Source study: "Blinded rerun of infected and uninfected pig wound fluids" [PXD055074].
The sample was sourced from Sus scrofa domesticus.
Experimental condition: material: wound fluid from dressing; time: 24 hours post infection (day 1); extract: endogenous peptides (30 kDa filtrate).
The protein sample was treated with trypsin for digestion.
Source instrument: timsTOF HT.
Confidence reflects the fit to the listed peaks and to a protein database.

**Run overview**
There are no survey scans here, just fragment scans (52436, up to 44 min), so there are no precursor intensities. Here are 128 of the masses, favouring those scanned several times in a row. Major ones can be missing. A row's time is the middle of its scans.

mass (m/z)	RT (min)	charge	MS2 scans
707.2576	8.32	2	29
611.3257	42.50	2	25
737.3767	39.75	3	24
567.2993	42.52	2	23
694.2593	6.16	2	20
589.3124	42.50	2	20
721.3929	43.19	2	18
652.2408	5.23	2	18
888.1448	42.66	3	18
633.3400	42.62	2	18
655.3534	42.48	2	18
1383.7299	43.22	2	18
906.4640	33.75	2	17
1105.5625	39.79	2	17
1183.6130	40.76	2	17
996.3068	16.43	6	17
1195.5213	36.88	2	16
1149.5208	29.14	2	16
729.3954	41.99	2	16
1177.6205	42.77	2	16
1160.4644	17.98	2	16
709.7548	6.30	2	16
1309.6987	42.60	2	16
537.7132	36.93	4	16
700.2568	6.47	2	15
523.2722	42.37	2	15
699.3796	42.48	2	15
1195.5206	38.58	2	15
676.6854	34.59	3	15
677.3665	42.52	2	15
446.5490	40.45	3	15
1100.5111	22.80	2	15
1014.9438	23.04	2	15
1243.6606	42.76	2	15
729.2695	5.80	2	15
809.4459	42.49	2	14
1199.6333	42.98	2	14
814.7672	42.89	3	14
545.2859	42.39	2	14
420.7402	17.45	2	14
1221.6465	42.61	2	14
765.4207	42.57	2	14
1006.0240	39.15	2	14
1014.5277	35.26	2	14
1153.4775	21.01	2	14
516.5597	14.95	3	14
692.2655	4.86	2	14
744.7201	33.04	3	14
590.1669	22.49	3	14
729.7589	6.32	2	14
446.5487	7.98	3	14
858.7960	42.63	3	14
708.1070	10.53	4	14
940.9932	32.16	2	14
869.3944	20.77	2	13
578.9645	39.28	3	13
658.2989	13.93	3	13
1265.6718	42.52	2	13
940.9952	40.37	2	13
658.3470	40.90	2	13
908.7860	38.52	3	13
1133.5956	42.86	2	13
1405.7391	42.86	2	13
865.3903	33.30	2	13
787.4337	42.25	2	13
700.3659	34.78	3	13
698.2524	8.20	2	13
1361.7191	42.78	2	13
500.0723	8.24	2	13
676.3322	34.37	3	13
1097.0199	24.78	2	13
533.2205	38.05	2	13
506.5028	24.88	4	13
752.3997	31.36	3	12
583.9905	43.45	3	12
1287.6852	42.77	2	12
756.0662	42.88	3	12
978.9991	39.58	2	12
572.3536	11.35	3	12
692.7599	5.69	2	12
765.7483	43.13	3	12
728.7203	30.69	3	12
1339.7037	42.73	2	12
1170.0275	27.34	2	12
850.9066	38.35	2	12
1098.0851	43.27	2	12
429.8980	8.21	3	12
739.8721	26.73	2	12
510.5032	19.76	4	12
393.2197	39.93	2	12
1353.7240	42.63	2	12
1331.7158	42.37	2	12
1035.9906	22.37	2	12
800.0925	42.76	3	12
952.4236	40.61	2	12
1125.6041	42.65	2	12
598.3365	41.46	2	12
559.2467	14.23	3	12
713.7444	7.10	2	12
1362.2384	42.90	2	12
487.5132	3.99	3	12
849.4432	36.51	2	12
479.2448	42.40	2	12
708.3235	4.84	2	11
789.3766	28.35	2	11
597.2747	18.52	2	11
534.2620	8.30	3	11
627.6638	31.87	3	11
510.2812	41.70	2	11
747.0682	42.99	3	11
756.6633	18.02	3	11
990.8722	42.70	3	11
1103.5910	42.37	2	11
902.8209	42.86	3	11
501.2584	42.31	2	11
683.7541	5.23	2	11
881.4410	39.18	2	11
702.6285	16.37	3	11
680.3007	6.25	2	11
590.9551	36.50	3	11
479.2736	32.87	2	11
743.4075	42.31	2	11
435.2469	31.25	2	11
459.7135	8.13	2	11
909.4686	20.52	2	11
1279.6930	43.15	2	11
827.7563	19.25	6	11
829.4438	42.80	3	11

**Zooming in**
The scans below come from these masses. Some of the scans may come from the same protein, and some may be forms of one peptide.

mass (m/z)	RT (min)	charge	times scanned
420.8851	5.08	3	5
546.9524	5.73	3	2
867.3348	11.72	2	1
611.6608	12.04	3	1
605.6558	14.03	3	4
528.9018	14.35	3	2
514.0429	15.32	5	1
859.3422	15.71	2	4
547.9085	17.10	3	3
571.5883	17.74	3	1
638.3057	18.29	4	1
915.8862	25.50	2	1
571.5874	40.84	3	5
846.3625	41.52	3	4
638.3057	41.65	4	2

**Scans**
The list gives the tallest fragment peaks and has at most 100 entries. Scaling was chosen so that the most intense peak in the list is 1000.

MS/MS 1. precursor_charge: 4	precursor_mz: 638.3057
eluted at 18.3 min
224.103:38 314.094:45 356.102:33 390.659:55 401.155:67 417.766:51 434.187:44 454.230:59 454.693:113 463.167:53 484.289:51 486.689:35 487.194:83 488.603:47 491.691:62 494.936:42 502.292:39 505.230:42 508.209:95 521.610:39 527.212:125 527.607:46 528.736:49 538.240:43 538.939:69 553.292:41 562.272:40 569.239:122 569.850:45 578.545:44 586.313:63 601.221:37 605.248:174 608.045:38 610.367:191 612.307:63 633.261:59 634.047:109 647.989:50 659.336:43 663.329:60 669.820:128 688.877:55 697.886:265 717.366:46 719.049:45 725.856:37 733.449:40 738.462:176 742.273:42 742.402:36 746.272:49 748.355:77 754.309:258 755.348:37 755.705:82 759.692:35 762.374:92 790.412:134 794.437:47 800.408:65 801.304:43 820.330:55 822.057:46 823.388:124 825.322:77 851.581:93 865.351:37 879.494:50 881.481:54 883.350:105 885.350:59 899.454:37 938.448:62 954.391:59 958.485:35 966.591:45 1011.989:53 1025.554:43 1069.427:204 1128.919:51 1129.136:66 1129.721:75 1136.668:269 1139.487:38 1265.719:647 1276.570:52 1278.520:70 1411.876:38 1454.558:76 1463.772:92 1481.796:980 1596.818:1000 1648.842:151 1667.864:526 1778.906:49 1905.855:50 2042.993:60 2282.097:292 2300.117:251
Hits:
1. SYKMEDEADSEEGLDLKGGHVIK (confidence 0.99)
Protein: Fibrinogen alpha chain (A0A8D0SKY3)
Labelled peaks: 417.766 (y8-NH3++); 610.367 (y6); 634.047 (precursor-NH3++++); 688.877 (y13-H2O++); 697.886 (y13++); 738.462 (y7); 754.309 (b6); 790.412 (y15-NH3++); 865.351 (b7-H2O); 883.350 (b7); 954.391 (b8); 1011.989 (y19-H2O++); 1069.427 (b9); 1136.668 (y11); 1265.719 (y12); 1463.772 (y14-H2O); 1481.796 (y14); 1596.818 (y15); 1667.864 (y16); 1778.906 (y17-H2O); 2282.097 (y21-H2O); 2300.117 (y21)

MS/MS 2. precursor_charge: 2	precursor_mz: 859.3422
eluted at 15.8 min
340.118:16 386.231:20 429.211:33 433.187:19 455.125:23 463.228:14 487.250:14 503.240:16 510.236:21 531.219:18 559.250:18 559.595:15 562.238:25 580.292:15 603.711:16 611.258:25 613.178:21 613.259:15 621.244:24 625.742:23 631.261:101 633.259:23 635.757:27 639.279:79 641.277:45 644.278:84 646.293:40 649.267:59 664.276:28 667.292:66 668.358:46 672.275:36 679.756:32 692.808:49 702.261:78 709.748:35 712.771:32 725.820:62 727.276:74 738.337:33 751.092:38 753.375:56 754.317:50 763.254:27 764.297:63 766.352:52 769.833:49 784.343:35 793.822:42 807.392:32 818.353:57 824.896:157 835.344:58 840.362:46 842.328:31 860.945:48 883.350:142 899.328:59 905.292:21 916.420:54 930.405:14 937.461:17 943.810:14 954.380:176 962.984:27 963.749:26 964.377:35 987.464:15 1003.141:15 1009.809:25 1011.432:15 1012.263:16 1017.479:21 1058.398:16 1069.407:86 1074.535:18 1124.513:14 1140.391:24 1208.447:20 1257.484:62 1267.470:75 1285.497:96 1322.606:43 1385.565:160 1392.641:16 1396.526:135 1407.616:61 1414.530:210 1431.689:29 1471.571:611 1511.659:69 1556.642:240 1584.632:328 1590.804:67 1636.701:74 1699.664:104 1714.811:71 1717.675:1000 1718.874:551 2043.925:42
Compared with scan 1, this peptide measures about 832.52 Da lighter. Recurring here: scan 1's b6, b7, b8 and b9. Moved by the same mass: that scan's y12 to 433.187 (y4 here), y14 to 649.267 (y6 here), y15 to 764.297 (y7 here), y16 to 835.344 (y8 here).
Hits:
1. SYKMEDEADSEEGLD (confidence 0.99)
Protein: Fibrinogen alpha chain (A0A8D0SKY3)
Labelled peaks: 433.187 (y4); 510.236 (b4); 562.238 (y5); 631.261 (y6-H2O); 639.279 (b5); 649.267 (y6); 727.276 (b13-H2O++); 754.317 (b6); 764.297 (y7); 835.344 (y8); 883.350 (b7); 954.380 (b8); 964.377 (y9); 1069.407 (b9); 1208.447 (y11); 1267.470 (b11-H2O); 1285.497 (b11); 1396.526 (b12-H2O); 1414.530 (b12); 1471.571 (b13); 1556.642 (a14); 1584.632 (b14); 1717.675 (precursor)

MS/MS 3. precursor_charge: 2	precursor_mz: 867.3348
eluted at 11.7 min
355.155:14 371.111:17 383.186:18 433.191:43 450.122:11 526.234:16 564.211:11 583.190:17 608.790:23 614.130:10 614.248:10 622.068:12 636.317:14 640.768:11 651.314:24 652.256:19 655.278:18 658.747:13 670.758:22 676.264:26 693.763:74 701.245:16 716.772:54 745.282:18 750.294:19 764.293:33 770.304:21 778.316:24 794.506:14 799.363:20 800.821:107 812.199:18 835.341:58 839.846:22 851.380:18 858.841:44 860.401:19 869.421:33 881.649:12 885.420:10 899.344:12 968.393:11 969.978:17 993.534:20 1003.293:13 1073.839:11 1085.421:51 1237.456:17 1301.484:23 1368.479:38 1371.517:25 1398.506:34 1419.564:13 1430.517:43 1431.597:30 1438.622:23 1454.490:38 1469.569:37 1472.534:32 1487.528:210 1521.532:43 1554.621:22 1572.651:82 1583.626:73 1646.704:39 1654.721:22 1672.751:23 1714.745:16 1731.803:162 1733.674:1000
Compared with scan 2, the neutral mass is about 15.99 Da heavier. The peaks in common include scan 2's y4, y7 and y8. Moved by the same mass: scan 2's b4 to 526.234, b5 to 655.278, b6 to 770.304, b7 to 899.344, b11 to 1301.484.
Hits:
1. SYKM[Oxidation]EDEADSEEGLD (confidence 0.99)
Protein: Fibrinogen alpha chain (A0A8D0SKY3)
Labelled peaks: 433.191 (y4); 526.234 (b4); 655.278 (b5); 764.293 (y7); 770.304 (b6); 800.821 (b14++); 835.341 (y8); 858.841 (precursor-NH3++); 899.344 (b7); 1085.421 (b9); 1301.484 (b11); 1430.517 (b12); 1487.528 (b13); 1583.626 (b14-NH3); 1733.674 (precursor)

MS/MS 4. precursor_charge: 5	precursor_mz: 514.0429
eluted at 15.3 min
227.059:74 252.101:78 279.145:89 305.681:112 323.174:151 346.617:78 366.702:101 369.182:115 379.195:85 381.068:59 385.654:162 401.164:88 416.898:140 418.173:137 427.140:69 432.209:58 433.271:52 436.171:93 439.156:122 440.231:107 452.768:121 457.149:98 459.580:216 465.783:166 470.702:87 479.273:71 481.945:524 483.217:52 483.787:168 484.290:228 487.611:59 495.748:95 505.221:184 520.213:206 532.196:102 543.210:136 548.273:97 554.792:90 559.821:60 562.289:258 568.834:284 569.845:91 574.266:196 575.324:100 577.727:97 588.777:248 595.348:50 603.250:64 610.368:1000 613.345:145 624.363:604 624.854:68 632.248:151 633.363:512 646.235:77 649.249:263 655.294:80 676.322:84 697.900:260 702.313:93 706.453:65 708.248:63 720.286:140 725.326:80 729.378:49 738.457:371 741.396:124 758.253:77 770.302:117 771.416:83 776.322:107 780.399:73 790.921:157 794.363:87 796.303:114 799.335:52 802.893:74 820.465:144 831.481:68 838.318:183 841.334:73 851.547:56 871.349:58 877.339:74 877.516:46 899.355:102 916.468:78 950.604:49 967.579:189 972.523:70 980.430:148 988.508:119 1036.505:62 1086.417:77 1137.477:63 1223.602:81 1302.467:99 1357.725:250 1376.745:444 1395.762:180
Relative to scan 1, the neutral mass is about 15.98 Da heavier. Recurring here: scan 1's y6 and y7. Shifted by that mass: that scan's b6 to 770.302, b7 to 899.355.
Hits:
1. SYKM[Oxidation]EDEADSEEGLDLKGGHVIK (confidence 0.90)
Protein: Fibrinogen alpha chain (A0A8D0SKY3)
Labelled peaks: 379.195 (b3); 385.654 (b6++); 483.787 (y9++); 543.210 (b9++); 568.834 (y11++); 577.727 (b10-H2O++); 610.368 (y6); 624.363 (y12-H2O++); 624.854 (y12-NH3++); 633.363 (y12++); 738.457 (y7); 741.396 (y14++); 770.302 (b6); 851.547 (y8); 871.349 (a7); 899.355 (b7); 1376.745 (y13-H2O)

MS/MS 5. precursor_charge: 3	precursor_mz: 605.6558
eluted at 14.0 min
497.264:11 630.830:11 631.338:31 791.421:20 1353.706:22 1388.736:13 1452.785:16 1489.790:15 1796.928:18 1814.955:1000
Hits:
1. [Gln->pyro-Glu]-QTITKTINREGGAVESK (confidence 0.90)
Protein: Fibrinogen alpha chain (A0A8D0SKY3)
Labelled peaks: 630.830 (y12++); 791.421 (b15++); 1353.706 (b13); 1388.736 (y13); 1452.785 (b14); 1489.790 (y14); 1814.955 (precursor)

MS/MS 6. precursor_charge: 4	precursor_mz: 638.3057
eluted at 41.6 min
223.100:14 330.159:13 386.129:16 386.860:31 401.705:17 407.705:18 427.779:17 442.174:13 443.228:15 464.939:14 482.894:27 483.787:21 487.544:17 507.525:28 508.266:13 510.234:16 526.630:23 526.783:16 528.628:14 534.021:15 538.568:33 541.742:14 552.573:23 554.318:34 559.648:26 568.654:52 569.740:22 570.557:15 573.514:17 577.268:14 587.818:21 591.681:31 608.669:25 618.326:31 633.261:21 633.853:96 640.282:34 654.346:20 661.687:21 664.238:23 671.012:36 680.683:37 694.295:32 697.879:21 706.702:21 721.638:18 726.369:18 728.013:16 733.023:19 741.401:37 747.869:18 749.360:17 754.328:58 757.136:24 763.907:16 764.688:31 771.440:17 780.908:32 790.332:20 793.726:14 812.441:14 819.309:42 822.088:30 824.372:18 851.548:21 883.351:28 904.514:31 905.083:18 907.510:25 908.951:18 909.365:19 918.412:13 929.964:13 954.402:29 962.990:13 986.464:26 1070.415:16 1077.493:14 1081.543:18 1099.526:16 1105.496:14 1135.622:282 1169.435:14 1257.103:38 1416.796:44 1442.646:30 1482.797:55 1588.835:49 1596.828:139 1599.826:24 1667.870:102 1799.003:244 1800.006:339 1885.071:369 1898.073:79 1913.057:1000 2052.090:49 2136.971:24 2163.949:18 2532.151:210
The same precursor as scan 1, but 23 min later. The peaks in common include scan 1's b7, b8, y13++, y15 and y16.
Hits:
1. SYKMEDEADSEEGLDLKGGHVIK (confidence 0.90)
Protein: Fibrinogen alpha chain (A0A8D0SKY3)
Labelled peaks: 442.174 (b7++); 483.787 (y9++); 510.234 (b4); 697.879 (y13++); 741.401 (y14++); 851.548 (y8); 883.351 (b7); 954.402 (b8); 1077.493 (y20-H2O++); 1596.828 (y15); 1667.870 (y16)

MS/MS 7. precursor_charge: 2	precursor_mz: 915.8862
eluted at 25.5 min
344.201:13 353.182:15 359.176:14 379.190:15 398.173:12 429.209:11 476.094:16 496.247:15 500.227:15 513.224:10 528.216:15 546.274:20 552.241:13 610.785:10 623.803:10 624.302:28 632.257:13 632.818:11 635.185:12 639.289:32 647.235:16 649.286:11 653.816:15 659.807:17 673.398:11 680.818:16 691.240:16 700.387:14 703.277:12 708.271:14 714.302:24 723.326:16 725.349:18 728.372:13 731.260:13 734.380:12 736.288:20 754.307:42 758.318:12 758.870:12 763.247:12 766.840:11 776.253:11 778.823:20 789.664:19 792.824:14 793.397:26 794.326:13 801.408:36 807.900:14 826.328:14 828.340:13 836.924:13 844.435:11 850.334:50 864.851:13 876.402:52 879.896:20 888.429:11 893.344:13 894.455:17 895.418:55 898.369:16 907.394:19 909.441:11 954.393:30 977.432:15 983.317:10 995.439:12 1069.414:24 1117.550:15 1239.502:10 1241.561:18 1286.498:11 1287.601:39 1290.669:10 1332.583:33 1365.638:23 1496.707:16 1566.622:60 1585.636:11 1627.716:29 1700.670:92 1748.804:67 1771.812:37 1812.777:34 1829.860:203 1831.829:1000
Relative to scan 2, this peptide measures about 113.09 Da heavier. Shared peaks include that scan's b5, b6, b8 and b9. Shifted by that mass: that scan's y4 to 546.274 (y5 here).
Hits:
1. SYKMEDEADSEEGLDL (confidence 0.90)
Protein: Fibrinogen alpha chain (A0A8D0SKY3)
Labelled peaks: 546.274 (y5); 639.289 (b5); 736.288 (b13++); 754.307 (b6); 792.824 (b14++); 850.334 (b15++); 954.393 (b8); 1069.414 (b9); 1566.622 (b14-H2O)

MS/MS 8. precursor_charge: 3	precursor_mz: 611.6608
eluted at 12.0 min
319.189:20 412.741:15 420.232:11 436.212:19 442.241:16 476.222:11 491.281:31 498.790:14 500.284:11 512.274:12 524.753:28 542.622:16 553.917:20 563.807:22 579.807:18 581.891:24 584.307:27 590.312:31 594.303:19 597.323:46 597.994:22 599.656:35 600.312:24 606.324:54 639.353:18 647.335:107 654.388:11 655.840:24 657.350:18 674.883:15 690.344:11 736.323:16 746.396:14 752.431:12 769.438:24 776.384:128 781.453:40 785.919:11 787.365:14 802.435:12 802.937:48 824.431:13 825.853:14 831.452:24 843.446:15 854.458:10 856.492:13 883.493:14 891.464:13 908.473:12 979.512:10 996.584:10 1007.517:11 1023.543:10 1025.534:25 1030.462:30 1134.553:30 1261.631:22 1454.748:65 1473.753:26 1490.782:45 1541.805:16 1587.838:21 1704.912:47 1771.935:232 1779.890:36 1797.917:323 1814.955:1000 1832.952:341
Hits:
1. QTITKTINR[Deamidated]EGGAVESK (confidence 0.70)
2. QTITKTIN[Deamidated]REGGAVESK (confidence 0.20)
Protein: Fibrinogen alpha chain (A0A8D0SKY3)
Labelled peaks (top candidate): 442.241 (b8-NH3++); 590.312 (y6); 647.335 (y7); 769.438 (b7-NH3); 776.384 (y8); 802.435 (y15++); 883.493 (b8-NH3); 1261.631 (y12); 1473.753 (y14-NH3); 1490.782 (y14); 1704.912 (y16)

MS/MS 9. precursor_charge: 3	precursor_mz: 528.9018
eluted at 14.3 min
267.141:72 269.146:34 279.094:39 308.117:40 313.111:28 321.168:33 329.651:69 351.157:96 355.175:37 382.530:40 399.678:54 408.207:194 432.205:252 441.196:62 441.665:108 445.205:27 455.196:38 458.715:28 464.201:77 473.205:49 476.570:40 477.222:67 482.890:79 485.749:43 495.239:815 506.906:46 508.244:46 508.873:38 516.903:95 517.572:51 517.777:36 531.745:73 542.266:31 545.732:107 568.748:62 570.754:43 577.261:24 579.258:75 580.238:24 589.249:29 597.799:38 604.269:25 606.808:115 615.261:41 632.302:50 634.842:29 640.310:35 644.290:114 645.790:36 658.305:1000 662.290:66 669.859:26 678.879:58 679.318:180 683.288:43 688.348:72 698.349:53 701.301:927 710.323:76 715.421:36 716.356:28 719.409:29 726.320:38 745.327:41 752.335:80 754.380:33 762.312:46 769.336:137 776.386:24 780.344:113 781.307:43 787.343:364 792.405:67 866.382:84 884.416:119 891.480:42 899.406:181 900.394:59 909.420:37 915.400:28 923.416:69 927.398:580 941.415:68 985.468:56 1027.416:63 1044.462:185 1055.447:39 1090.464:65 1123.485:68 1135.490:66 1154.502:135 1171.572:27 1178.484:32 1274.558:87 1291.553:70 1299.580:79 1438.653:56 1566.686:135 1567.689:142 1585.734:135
Hits:
1. FFHPDGPEYSSSSK (confidence 0.99)
Protein: Fibrinogen alpha chain (A0A8D0SKY3)
Labelled peaks: 329.651 (y6++); 351.157 (b6++); 399.678 (b7++); 408.207 (y4); 432.205 (b3); 455.196 (b8-H2O++); 464.201 (b8++); 477.222 (y5-H2O); 495.239 (y5); 545.732 (b9++); 568.748 (y11-NH3++); 577.261 (y11++); 580.238 (b10-H2O++); 589.249 (b10++); 644.290 (b5); 645.790 (y12++); 658.305 (y6); 683.288 (b6-H2O); 701.301 (b6); 710.323 (y13-H2O++); 769.336 (y7-H2O); 780.344 (b7-H2O); 787.343 (y7); 866.382 (y8-H2O); 884.416 (y8); 899.406 (a8); 923.416 (y9-H2O); 927.398 (b8); 941.415 (y9); 1090.464 (b9); 1135.490 (y11-H2O)

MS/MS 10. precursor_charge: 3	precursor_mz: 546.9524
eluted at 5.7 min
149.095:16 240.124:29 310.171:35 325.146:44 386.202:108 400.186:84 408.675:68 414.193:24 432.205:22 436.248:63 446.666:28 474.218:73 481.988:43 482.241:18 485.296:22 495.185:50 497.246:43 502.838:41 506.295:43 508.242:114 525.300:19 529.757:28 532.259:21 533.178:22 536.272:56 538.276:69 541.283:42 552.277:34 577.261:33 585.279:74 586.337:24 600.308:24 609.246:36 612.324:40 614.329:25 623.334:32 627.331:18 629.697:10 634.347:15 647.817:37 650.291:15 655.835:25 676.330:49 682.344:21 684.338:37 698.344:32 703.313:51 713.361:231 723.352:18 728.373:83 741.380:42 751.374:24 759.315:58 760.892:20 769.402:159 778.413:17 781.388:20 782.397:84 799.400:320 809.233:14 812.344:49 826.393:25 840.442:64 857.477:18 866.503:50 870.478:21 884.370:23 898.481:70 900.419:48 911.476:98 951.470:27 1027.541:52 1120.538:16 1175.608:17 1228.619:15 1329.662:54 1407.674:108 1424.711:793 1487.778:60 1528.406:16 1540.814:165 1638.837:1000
Hits:
1. TINREGGAVESKSYK (confidence 0.99)
Protein: Fibrinogen alpha chain (A0A8D0SKY3)
Labelled peaks: 310.171 (y2); 432.205 (int. ESKS); 525.300 (y4); 541.283 (precursor-NH3+++); 612.324 (y5); 614.329 (b5); 655.835 (y12++); 723.352 (y6-H2O); 728.373 (b7); 741.380 (y6); 760.892 (y14-NH3++); 769.402 (y14++); 781.388 (b8-H2O); 799.400 (b8); 840.442 (y7); 870.478 (a9); 898.481 (b9); 911.476 (y8); 951.470 (y9-NH3); 1329.662 (b13); 1407.674 (y13-NH3); 1424.711 (y13); 1638.837 (precursor)

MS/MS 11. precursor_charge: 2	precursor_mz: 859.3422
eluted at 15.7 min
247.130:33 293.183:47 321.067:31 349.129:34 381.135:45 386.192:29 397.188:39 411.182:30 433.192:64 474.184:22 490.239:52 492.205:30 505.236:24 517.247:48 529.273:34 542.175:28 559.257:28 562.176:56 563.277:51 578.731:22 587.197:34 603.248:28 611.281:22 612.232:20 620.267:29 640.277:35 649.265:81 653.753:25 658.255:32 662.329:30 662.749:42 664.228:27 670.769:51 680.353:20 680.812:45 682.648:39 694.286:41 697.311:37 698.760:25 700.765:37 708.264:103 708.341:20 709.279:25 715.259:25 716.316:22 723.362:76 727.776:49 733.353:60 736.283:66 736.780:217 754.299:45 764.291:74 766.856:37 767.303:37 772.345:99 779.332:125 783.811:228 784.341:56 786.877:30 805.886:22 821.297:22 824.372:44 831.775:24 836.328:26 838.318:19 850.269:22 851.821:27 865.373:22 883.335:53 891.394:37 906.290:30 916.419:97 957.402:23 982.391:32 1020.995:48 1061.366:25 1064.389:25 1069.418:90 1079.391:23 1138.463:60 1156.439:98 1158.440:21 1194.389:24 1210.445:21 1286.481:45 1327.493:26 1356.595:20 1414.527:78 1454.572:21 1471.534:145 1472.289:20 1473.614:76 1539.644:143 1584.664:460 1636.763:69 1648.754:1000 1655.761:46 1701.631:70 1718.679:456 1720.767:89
Same precursor as scan 2 and at about the same time. Recurring here: that scan's b6, b7, b9, b12, b14, y4, y6 and y7.
Hits:
1. SYKMEDEADSEEGLD (confidence 0.99)
Protein: Fibrinogen alpha chain (A0A8D0SKY3)
Labelled peaks: 247.130 (y2); 433.192 (y4); 578.731 (b10++); 649.265 (y6); 698.760 (b12-H2O++); 727.776 (b13-NH3++); 736.283 (b13++); 754.299 (b6); 764.291 (y7); 783.811 (b14-H2O++); 883.335 (b7); 1069.418 (b9); 1079.391 (y10); 1156.439 (b10); 1414.527 (b12); 1471.534 (b13); 1584.664 (b14)

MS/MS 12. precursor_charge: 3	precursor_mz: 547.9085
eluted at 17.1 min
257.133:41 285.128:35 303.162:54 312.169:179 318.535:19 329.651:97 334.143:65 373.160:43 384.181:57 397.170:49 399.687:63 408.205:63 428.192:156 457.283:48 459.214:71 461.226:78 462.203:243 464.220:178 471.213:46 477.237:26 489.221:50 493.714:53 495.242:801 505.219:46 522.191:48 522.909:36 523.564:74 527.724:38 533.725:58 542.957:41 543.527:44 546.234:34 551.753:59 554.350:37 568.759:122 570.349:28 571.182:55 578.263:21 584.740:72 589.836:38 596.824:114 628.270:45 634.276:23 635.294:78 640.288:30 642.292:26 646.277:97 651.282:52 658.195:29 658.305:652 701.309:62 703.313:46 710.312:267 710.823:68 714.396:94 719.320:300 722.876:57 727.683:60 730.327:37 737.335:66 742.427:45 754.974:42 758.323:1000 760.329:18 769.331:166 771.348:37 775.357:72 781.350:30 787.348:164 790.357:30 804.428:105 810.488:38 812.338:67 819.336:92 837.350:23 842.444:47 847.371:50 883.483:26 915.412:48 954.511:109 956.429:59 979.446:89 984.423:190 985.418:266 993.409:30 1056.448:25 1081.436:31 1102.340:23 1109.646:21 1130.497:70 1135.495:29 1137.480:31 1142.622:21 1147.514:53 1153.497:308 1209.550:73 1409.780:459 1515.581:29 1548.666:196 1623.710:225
Against scan 9, the neutral mass is about 57.02 Da heavier. Shared peaks include scan 9's y4, y5, y6, y6++ and y7. Moved by the same mass, divided by the ion's charge: that scan's b3 to 489.221 (b4 here), b5 to 701.309 (b6 here), b6 to 758.323 (b7 here), b7++ to 428.192 (b8++ here), b8 to 984.423 (b9 here).
Hits:
1. GFFHPDGPEYSSSSK (confidence 0.99)
Protein: Fibrinogen alpha chain (A0A8D0SKY3)
Labelled peaks: 303.162 (y3-H2O); 329.651 (y6++); 408.205 (y4); 428.192 (b8++); 461.226 (a4); 462.203 (y9-H2O++); 471.213 (y9++); 477.237 (y5-H2O); 489.221 (b4); 495.242 (y5); 640.288 (y6-H2O); 658.305 (y6); 701.309 (b6); 710.312 (y13-H2O++); 719.320 (y13++); 730.327 (a7); 758.323 (b7); 769.331 (y7-H2O); 787.348 (y7); 956.429 (a9); 984.423 (b9); 1056.448 (y10); 1135.495 (y11-H2O); 1153.497 (y11)

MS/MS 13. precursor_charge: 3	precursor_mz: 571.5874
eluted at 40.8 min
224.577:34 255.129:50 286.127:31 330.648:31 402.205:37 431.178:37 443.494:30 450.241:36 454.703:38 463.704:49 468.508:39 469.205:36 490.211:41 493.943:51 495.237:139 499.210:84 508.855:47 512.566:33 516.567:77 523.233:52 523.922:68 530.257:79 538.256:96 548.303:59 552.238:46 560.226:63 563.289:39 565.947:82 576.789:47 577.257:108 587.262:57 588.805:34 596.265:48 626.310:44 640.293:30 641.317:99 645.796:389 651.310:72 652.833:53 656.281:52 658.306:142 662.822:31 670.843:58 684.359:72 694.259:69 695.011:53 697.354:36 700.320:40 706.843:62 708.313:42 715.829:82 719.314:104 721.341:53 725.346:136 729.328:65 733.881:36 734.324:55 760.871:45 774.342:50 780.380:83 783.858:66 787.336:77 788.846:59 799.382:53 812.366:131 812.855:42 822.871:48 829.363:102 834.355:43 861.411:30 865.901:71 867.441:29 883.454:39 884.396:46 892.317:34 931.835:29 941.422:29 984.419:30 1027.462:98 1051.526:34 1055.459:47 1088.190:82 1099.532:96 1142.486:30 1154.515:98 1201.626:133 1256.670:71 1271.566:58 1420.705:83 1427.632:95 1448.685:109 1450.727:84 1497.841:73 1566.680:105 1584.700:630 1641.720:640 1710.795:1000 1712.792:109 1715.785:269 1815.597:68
Relative to scan 12, this peptide measures about 71.04 Da heavier. Recurring here: scan 12's y5, y6, y7 and y13++. Moved by the same mass, divided by the ion's charge: scan 12's b7 to 829.363 (b8 here), b8++ to 463.704 (b9++ here), b9 to 1055.459 (b10 here).
Hits:
1. AGFFHPDGPEYSSSSK (confidence 0.99)
Protein: Fibrinogen alpha chain (A0A8D0SKY3)
Labelled peaks: 454.703 (b9-H2O++); 463.704 (b9++); 495.237 (y5); 577.257 (y11++); 640.293 (y6-H2O); 645.796 (y12++); 658.306 (y6); 719.314 (y13++); 783.858 (y14-H2O++); 787.336 (y7); 812.366 (y15-H2O++); 812.855 (y15-NH3++); 829.363 (b8); 884.396 (y8); 941.422 (y9); 1027.462 (a10); 1055.459 (b10); 1566.680 (b15); 1584.700 (y14); 1641.720 (y15)

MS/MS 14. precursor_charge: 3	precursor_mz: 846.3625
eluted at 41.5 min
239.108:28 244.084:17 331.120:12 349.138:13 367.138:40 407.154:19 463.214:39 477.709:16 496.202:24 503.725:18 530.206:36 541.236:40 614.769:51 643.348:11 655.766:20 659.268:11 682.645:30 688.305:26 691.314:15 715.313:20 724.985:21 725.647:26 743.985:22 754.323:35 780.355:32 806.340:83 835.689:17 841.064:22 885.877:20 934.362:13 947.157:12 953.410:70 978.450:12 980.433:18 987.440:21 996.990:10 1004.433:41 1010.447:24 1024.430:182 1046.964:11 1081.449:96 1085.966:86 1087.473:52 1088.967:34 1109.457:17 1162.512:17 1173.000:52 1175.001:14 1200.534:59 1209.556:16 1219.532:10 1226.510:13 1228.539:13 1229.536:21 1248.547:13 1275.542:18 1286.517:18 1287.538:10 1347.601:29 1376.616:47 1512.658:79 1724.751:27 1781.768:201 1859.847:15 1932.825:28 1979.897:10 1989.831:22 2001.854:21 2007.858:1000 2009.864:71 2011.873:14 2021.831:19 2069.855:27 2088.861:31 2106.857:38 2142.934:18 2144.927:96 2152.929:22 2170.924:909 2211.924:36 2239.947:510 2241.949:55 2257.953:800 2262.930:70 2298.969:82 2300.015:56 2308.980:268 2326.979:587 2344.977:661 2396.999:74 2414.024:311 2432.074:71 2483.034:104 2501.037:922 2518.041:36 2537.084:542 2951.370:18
Hits:
1. THPGGPGSDFAGFFHPDGPEYSSSS (confidence 0.99)
Protein: Fibrinogen alpha chain (A0A8D0SKY3)
Labelled peaks: 349.138 (y4-H2O); 407.154 (int. GSDF); 496.202 (int. PDGPE); 503.725 (b11-H2O++); 530.206 (y5); 541.236 (b12++); 614.769 (b13++); 659.268 (int. PDGPEY); 688.305 (b14++); 691.314 (b8); 806.340 (b9); 953.410 (b10); 1004.433 (b20++); 1024.430 (b11); 1085.966 (b21++); 1173.000 (b23++); 1200.534 (a13); 1228.539 (b13); 1512.658 (b15); 1724.751 (b17); 1781.768 (b18); 1989.831 (b20-H2O); 2007.858 (b20); 2069.855 (y20-H2O); 2142.934 (a21); 2152.929 (b21-H2O); 2170.924 (b21); 2239.947 (b22-H2O); 2257.953 (b22); 2298.969 (y23); 2326.979 (b23-H2O); 2344.977 (b23); 2414.024 (b24-H2O)

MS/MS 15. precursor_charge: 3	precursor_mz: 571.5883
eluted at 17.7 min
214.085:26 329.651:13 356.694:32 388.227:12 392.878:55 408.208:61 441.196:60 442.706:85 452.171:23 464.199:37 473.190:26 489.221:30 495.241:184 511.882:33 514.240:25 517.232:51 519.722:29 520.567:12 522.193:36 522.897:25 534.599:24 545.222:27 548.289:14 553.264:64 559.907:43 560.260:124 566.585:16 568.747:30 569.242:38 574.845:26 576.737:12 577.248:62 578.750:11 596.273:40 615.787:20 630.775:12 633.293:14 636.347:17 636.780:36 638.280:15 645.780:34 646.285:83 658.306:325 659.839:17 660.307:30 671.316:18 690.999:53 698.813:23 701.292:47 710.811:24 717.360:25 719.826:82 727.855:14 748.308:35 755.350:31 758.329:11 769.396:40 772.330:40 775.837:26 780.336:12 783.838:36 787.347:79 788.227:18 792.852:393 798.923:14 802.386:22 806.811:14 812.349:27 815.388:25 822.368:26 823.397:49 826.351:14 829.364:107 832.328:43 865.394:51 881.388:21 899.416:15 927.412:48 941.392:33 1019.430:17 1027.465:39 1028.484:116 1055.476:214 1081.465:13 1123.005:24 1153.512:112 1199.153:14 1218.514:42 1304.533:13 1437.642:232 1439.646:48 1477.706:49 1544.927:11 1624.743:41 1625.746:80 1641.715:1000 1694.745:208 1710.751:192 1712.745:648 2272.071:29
The same precursor as scan 13, but 23 min earlier. Recurring here: scan 13's b8, b10, y5, y6, y7, y11++ and y15.
Hits:
1. AGFFHPDGPEYSSSSK (confidence 0.99)
Protein: Fibrinogen alpha chain (A0A8D0SKY3)
Labelled peaks: 329.651 (y6++); 408.208 (y4); 442.706 (y8++); 489.221 (int. GFFH); 495.241 (y5); 519.722 (y10-H2O++); 560.260 (b5); 568.747 (y11-NH3++); 577.248 (y11++); 636.780 (y12-H2O++); 645.780 (y12++); 658.306 (y6); 710.811 (y13-NH3++); 772.330 (b7); 783.838 (b15++); 787.347 (y7); 792.852 (y14++); 812.349 (y15-H2O++); 829.364 (b8); 1027.465 (a10); 1055.476 (b10); 1153.512 (y11); 1218.514 (b11); 1437.642 (y13); 1641.715 (y15); 1712.745 (precursor)

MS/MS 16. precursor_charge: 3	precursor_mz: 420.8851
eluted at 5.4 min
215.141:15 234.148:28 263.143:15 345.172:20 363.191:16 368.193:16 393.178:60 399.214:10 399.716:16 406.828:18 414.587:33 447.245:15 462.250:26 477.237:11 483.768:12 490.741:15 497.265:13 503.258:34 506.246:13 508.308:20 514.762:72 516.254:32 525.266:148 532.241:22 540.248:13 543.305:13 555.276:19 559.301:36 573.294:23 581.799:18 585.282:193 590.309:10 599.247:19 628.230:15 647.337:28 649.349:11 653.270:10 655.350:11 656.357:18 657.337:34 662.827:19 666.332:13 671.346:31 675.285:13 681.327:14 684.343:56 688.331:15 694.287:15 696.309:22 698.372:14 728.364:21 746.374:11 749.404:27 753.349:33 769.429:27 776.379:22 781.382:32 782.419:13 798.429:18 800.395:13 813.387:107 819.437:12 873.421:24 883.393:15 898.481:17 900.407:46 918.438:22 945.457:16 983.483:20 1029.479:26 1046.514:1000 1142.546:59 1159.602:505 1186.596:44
Relative to scan 10, the neutral mass is about 378.20 Da lighter. Recurring here: scan 10's b7 and b9. Shifted by that mass: scan 10's y7 to 462.250 (y4 here), y13 to 1046.514 (y10 here).
Hits:
1. TINREGGAVESK (confidence 0.99)
Protein: Fibrinogen alpha chain (A0A8D0SKY3)
Labelled peaks: 215.141 (b2); 234.148 (y2); 345.172 (y3-H2O); 363.191 (y3); 462.250 (y4); 514.762 (y10-H2O++); 573.294 (y6-NH3); 590.309 (y6); 647.337 (y7); 671.346 (b6); 728.364 (b7); 776.379 (y8); 781.382 (b8-H2O); 898.481 (b9); 1029.479 (y10-NH3); 1046.514 (y10); 1159.602 (y11)

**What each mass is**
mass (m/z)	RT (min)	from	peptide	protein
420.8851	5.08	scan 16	TINREGGAVESK	Fibrinogen alpha chain (A0A8D0SKY3)
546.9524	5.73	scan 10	TINREGGAVESKSYK	Fibrinogen alpha chain (A0A8D0SKY3)
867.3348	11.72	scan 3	SYKM[Oxidation]EDEADSEEGLD	Fibrinogen alpha chain (A0A8D0SKY3)
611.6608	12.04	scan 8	QTITKTINR[Deamidated]EGGAVESK (site uncertain)	Fibrinogen alpha chain (A0A8D0SKY3)
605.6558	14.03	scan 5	[Gln->pyro-Glu]-QTITKTINREGGAVESK	Fibrinogen alpha chain (A0A8D0SKY3)
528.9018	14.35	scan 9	FFHPDGPEYSSSSK	Fibrinogen alpha chain (A0A8D0SKY3)
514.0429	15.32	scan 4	SYKM[Oxidation]EDEADSEEGLDLKGGHVIK	Fibrinogen alpha chain (A0A8D0SKY3)
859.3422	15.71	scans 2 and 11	SYKMEDEADSEEGLD	Fibrinogen alpha chain (A0A8D0SKY3)
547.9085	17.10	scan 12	GFFHPDGPEYSSSSK	Fibrinogen alpha chain (A0A8D0SKY3)
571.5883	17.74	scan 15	AGFFHPDGPEYSSSSK	Fibrinogen alpha chain (A0A8D0SKY3)
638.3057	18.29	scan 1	SYKMEDEADSEEGLDLKGGHVIK	Fibrinogen alpha chain (A0A8D0SKY3)
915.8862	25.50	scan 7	SYKMEDEADSEEGLDL	Fibrinogen alpha chain (A0A8D0SKY3)
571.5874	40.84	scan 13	AGFFHPDGPEYSSSSK	Fibrinogen alpha chain (A0A8D0SKY3)
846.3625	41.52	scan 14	THPGGPGSDFAGFFHPDGPEYSSSS	Fibrinogen alpha chain (A0A8D0SKY3)
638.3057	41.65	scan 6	SYKMEDEADSEEGLDLKGGHVIK	Fibrinogen alpha chain (A0A8D0SKY3)

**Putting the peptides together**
- Scans 1, 2, 3, 4, 5, 6, 7, 8, 9, 10, 11, 12, 13, 14, 15 and 16: 10 peptides of Fibrinogen alpha chain (A0A8D0SKY3). These scans cover residues 562-587 and 594-633 of its 879 residues.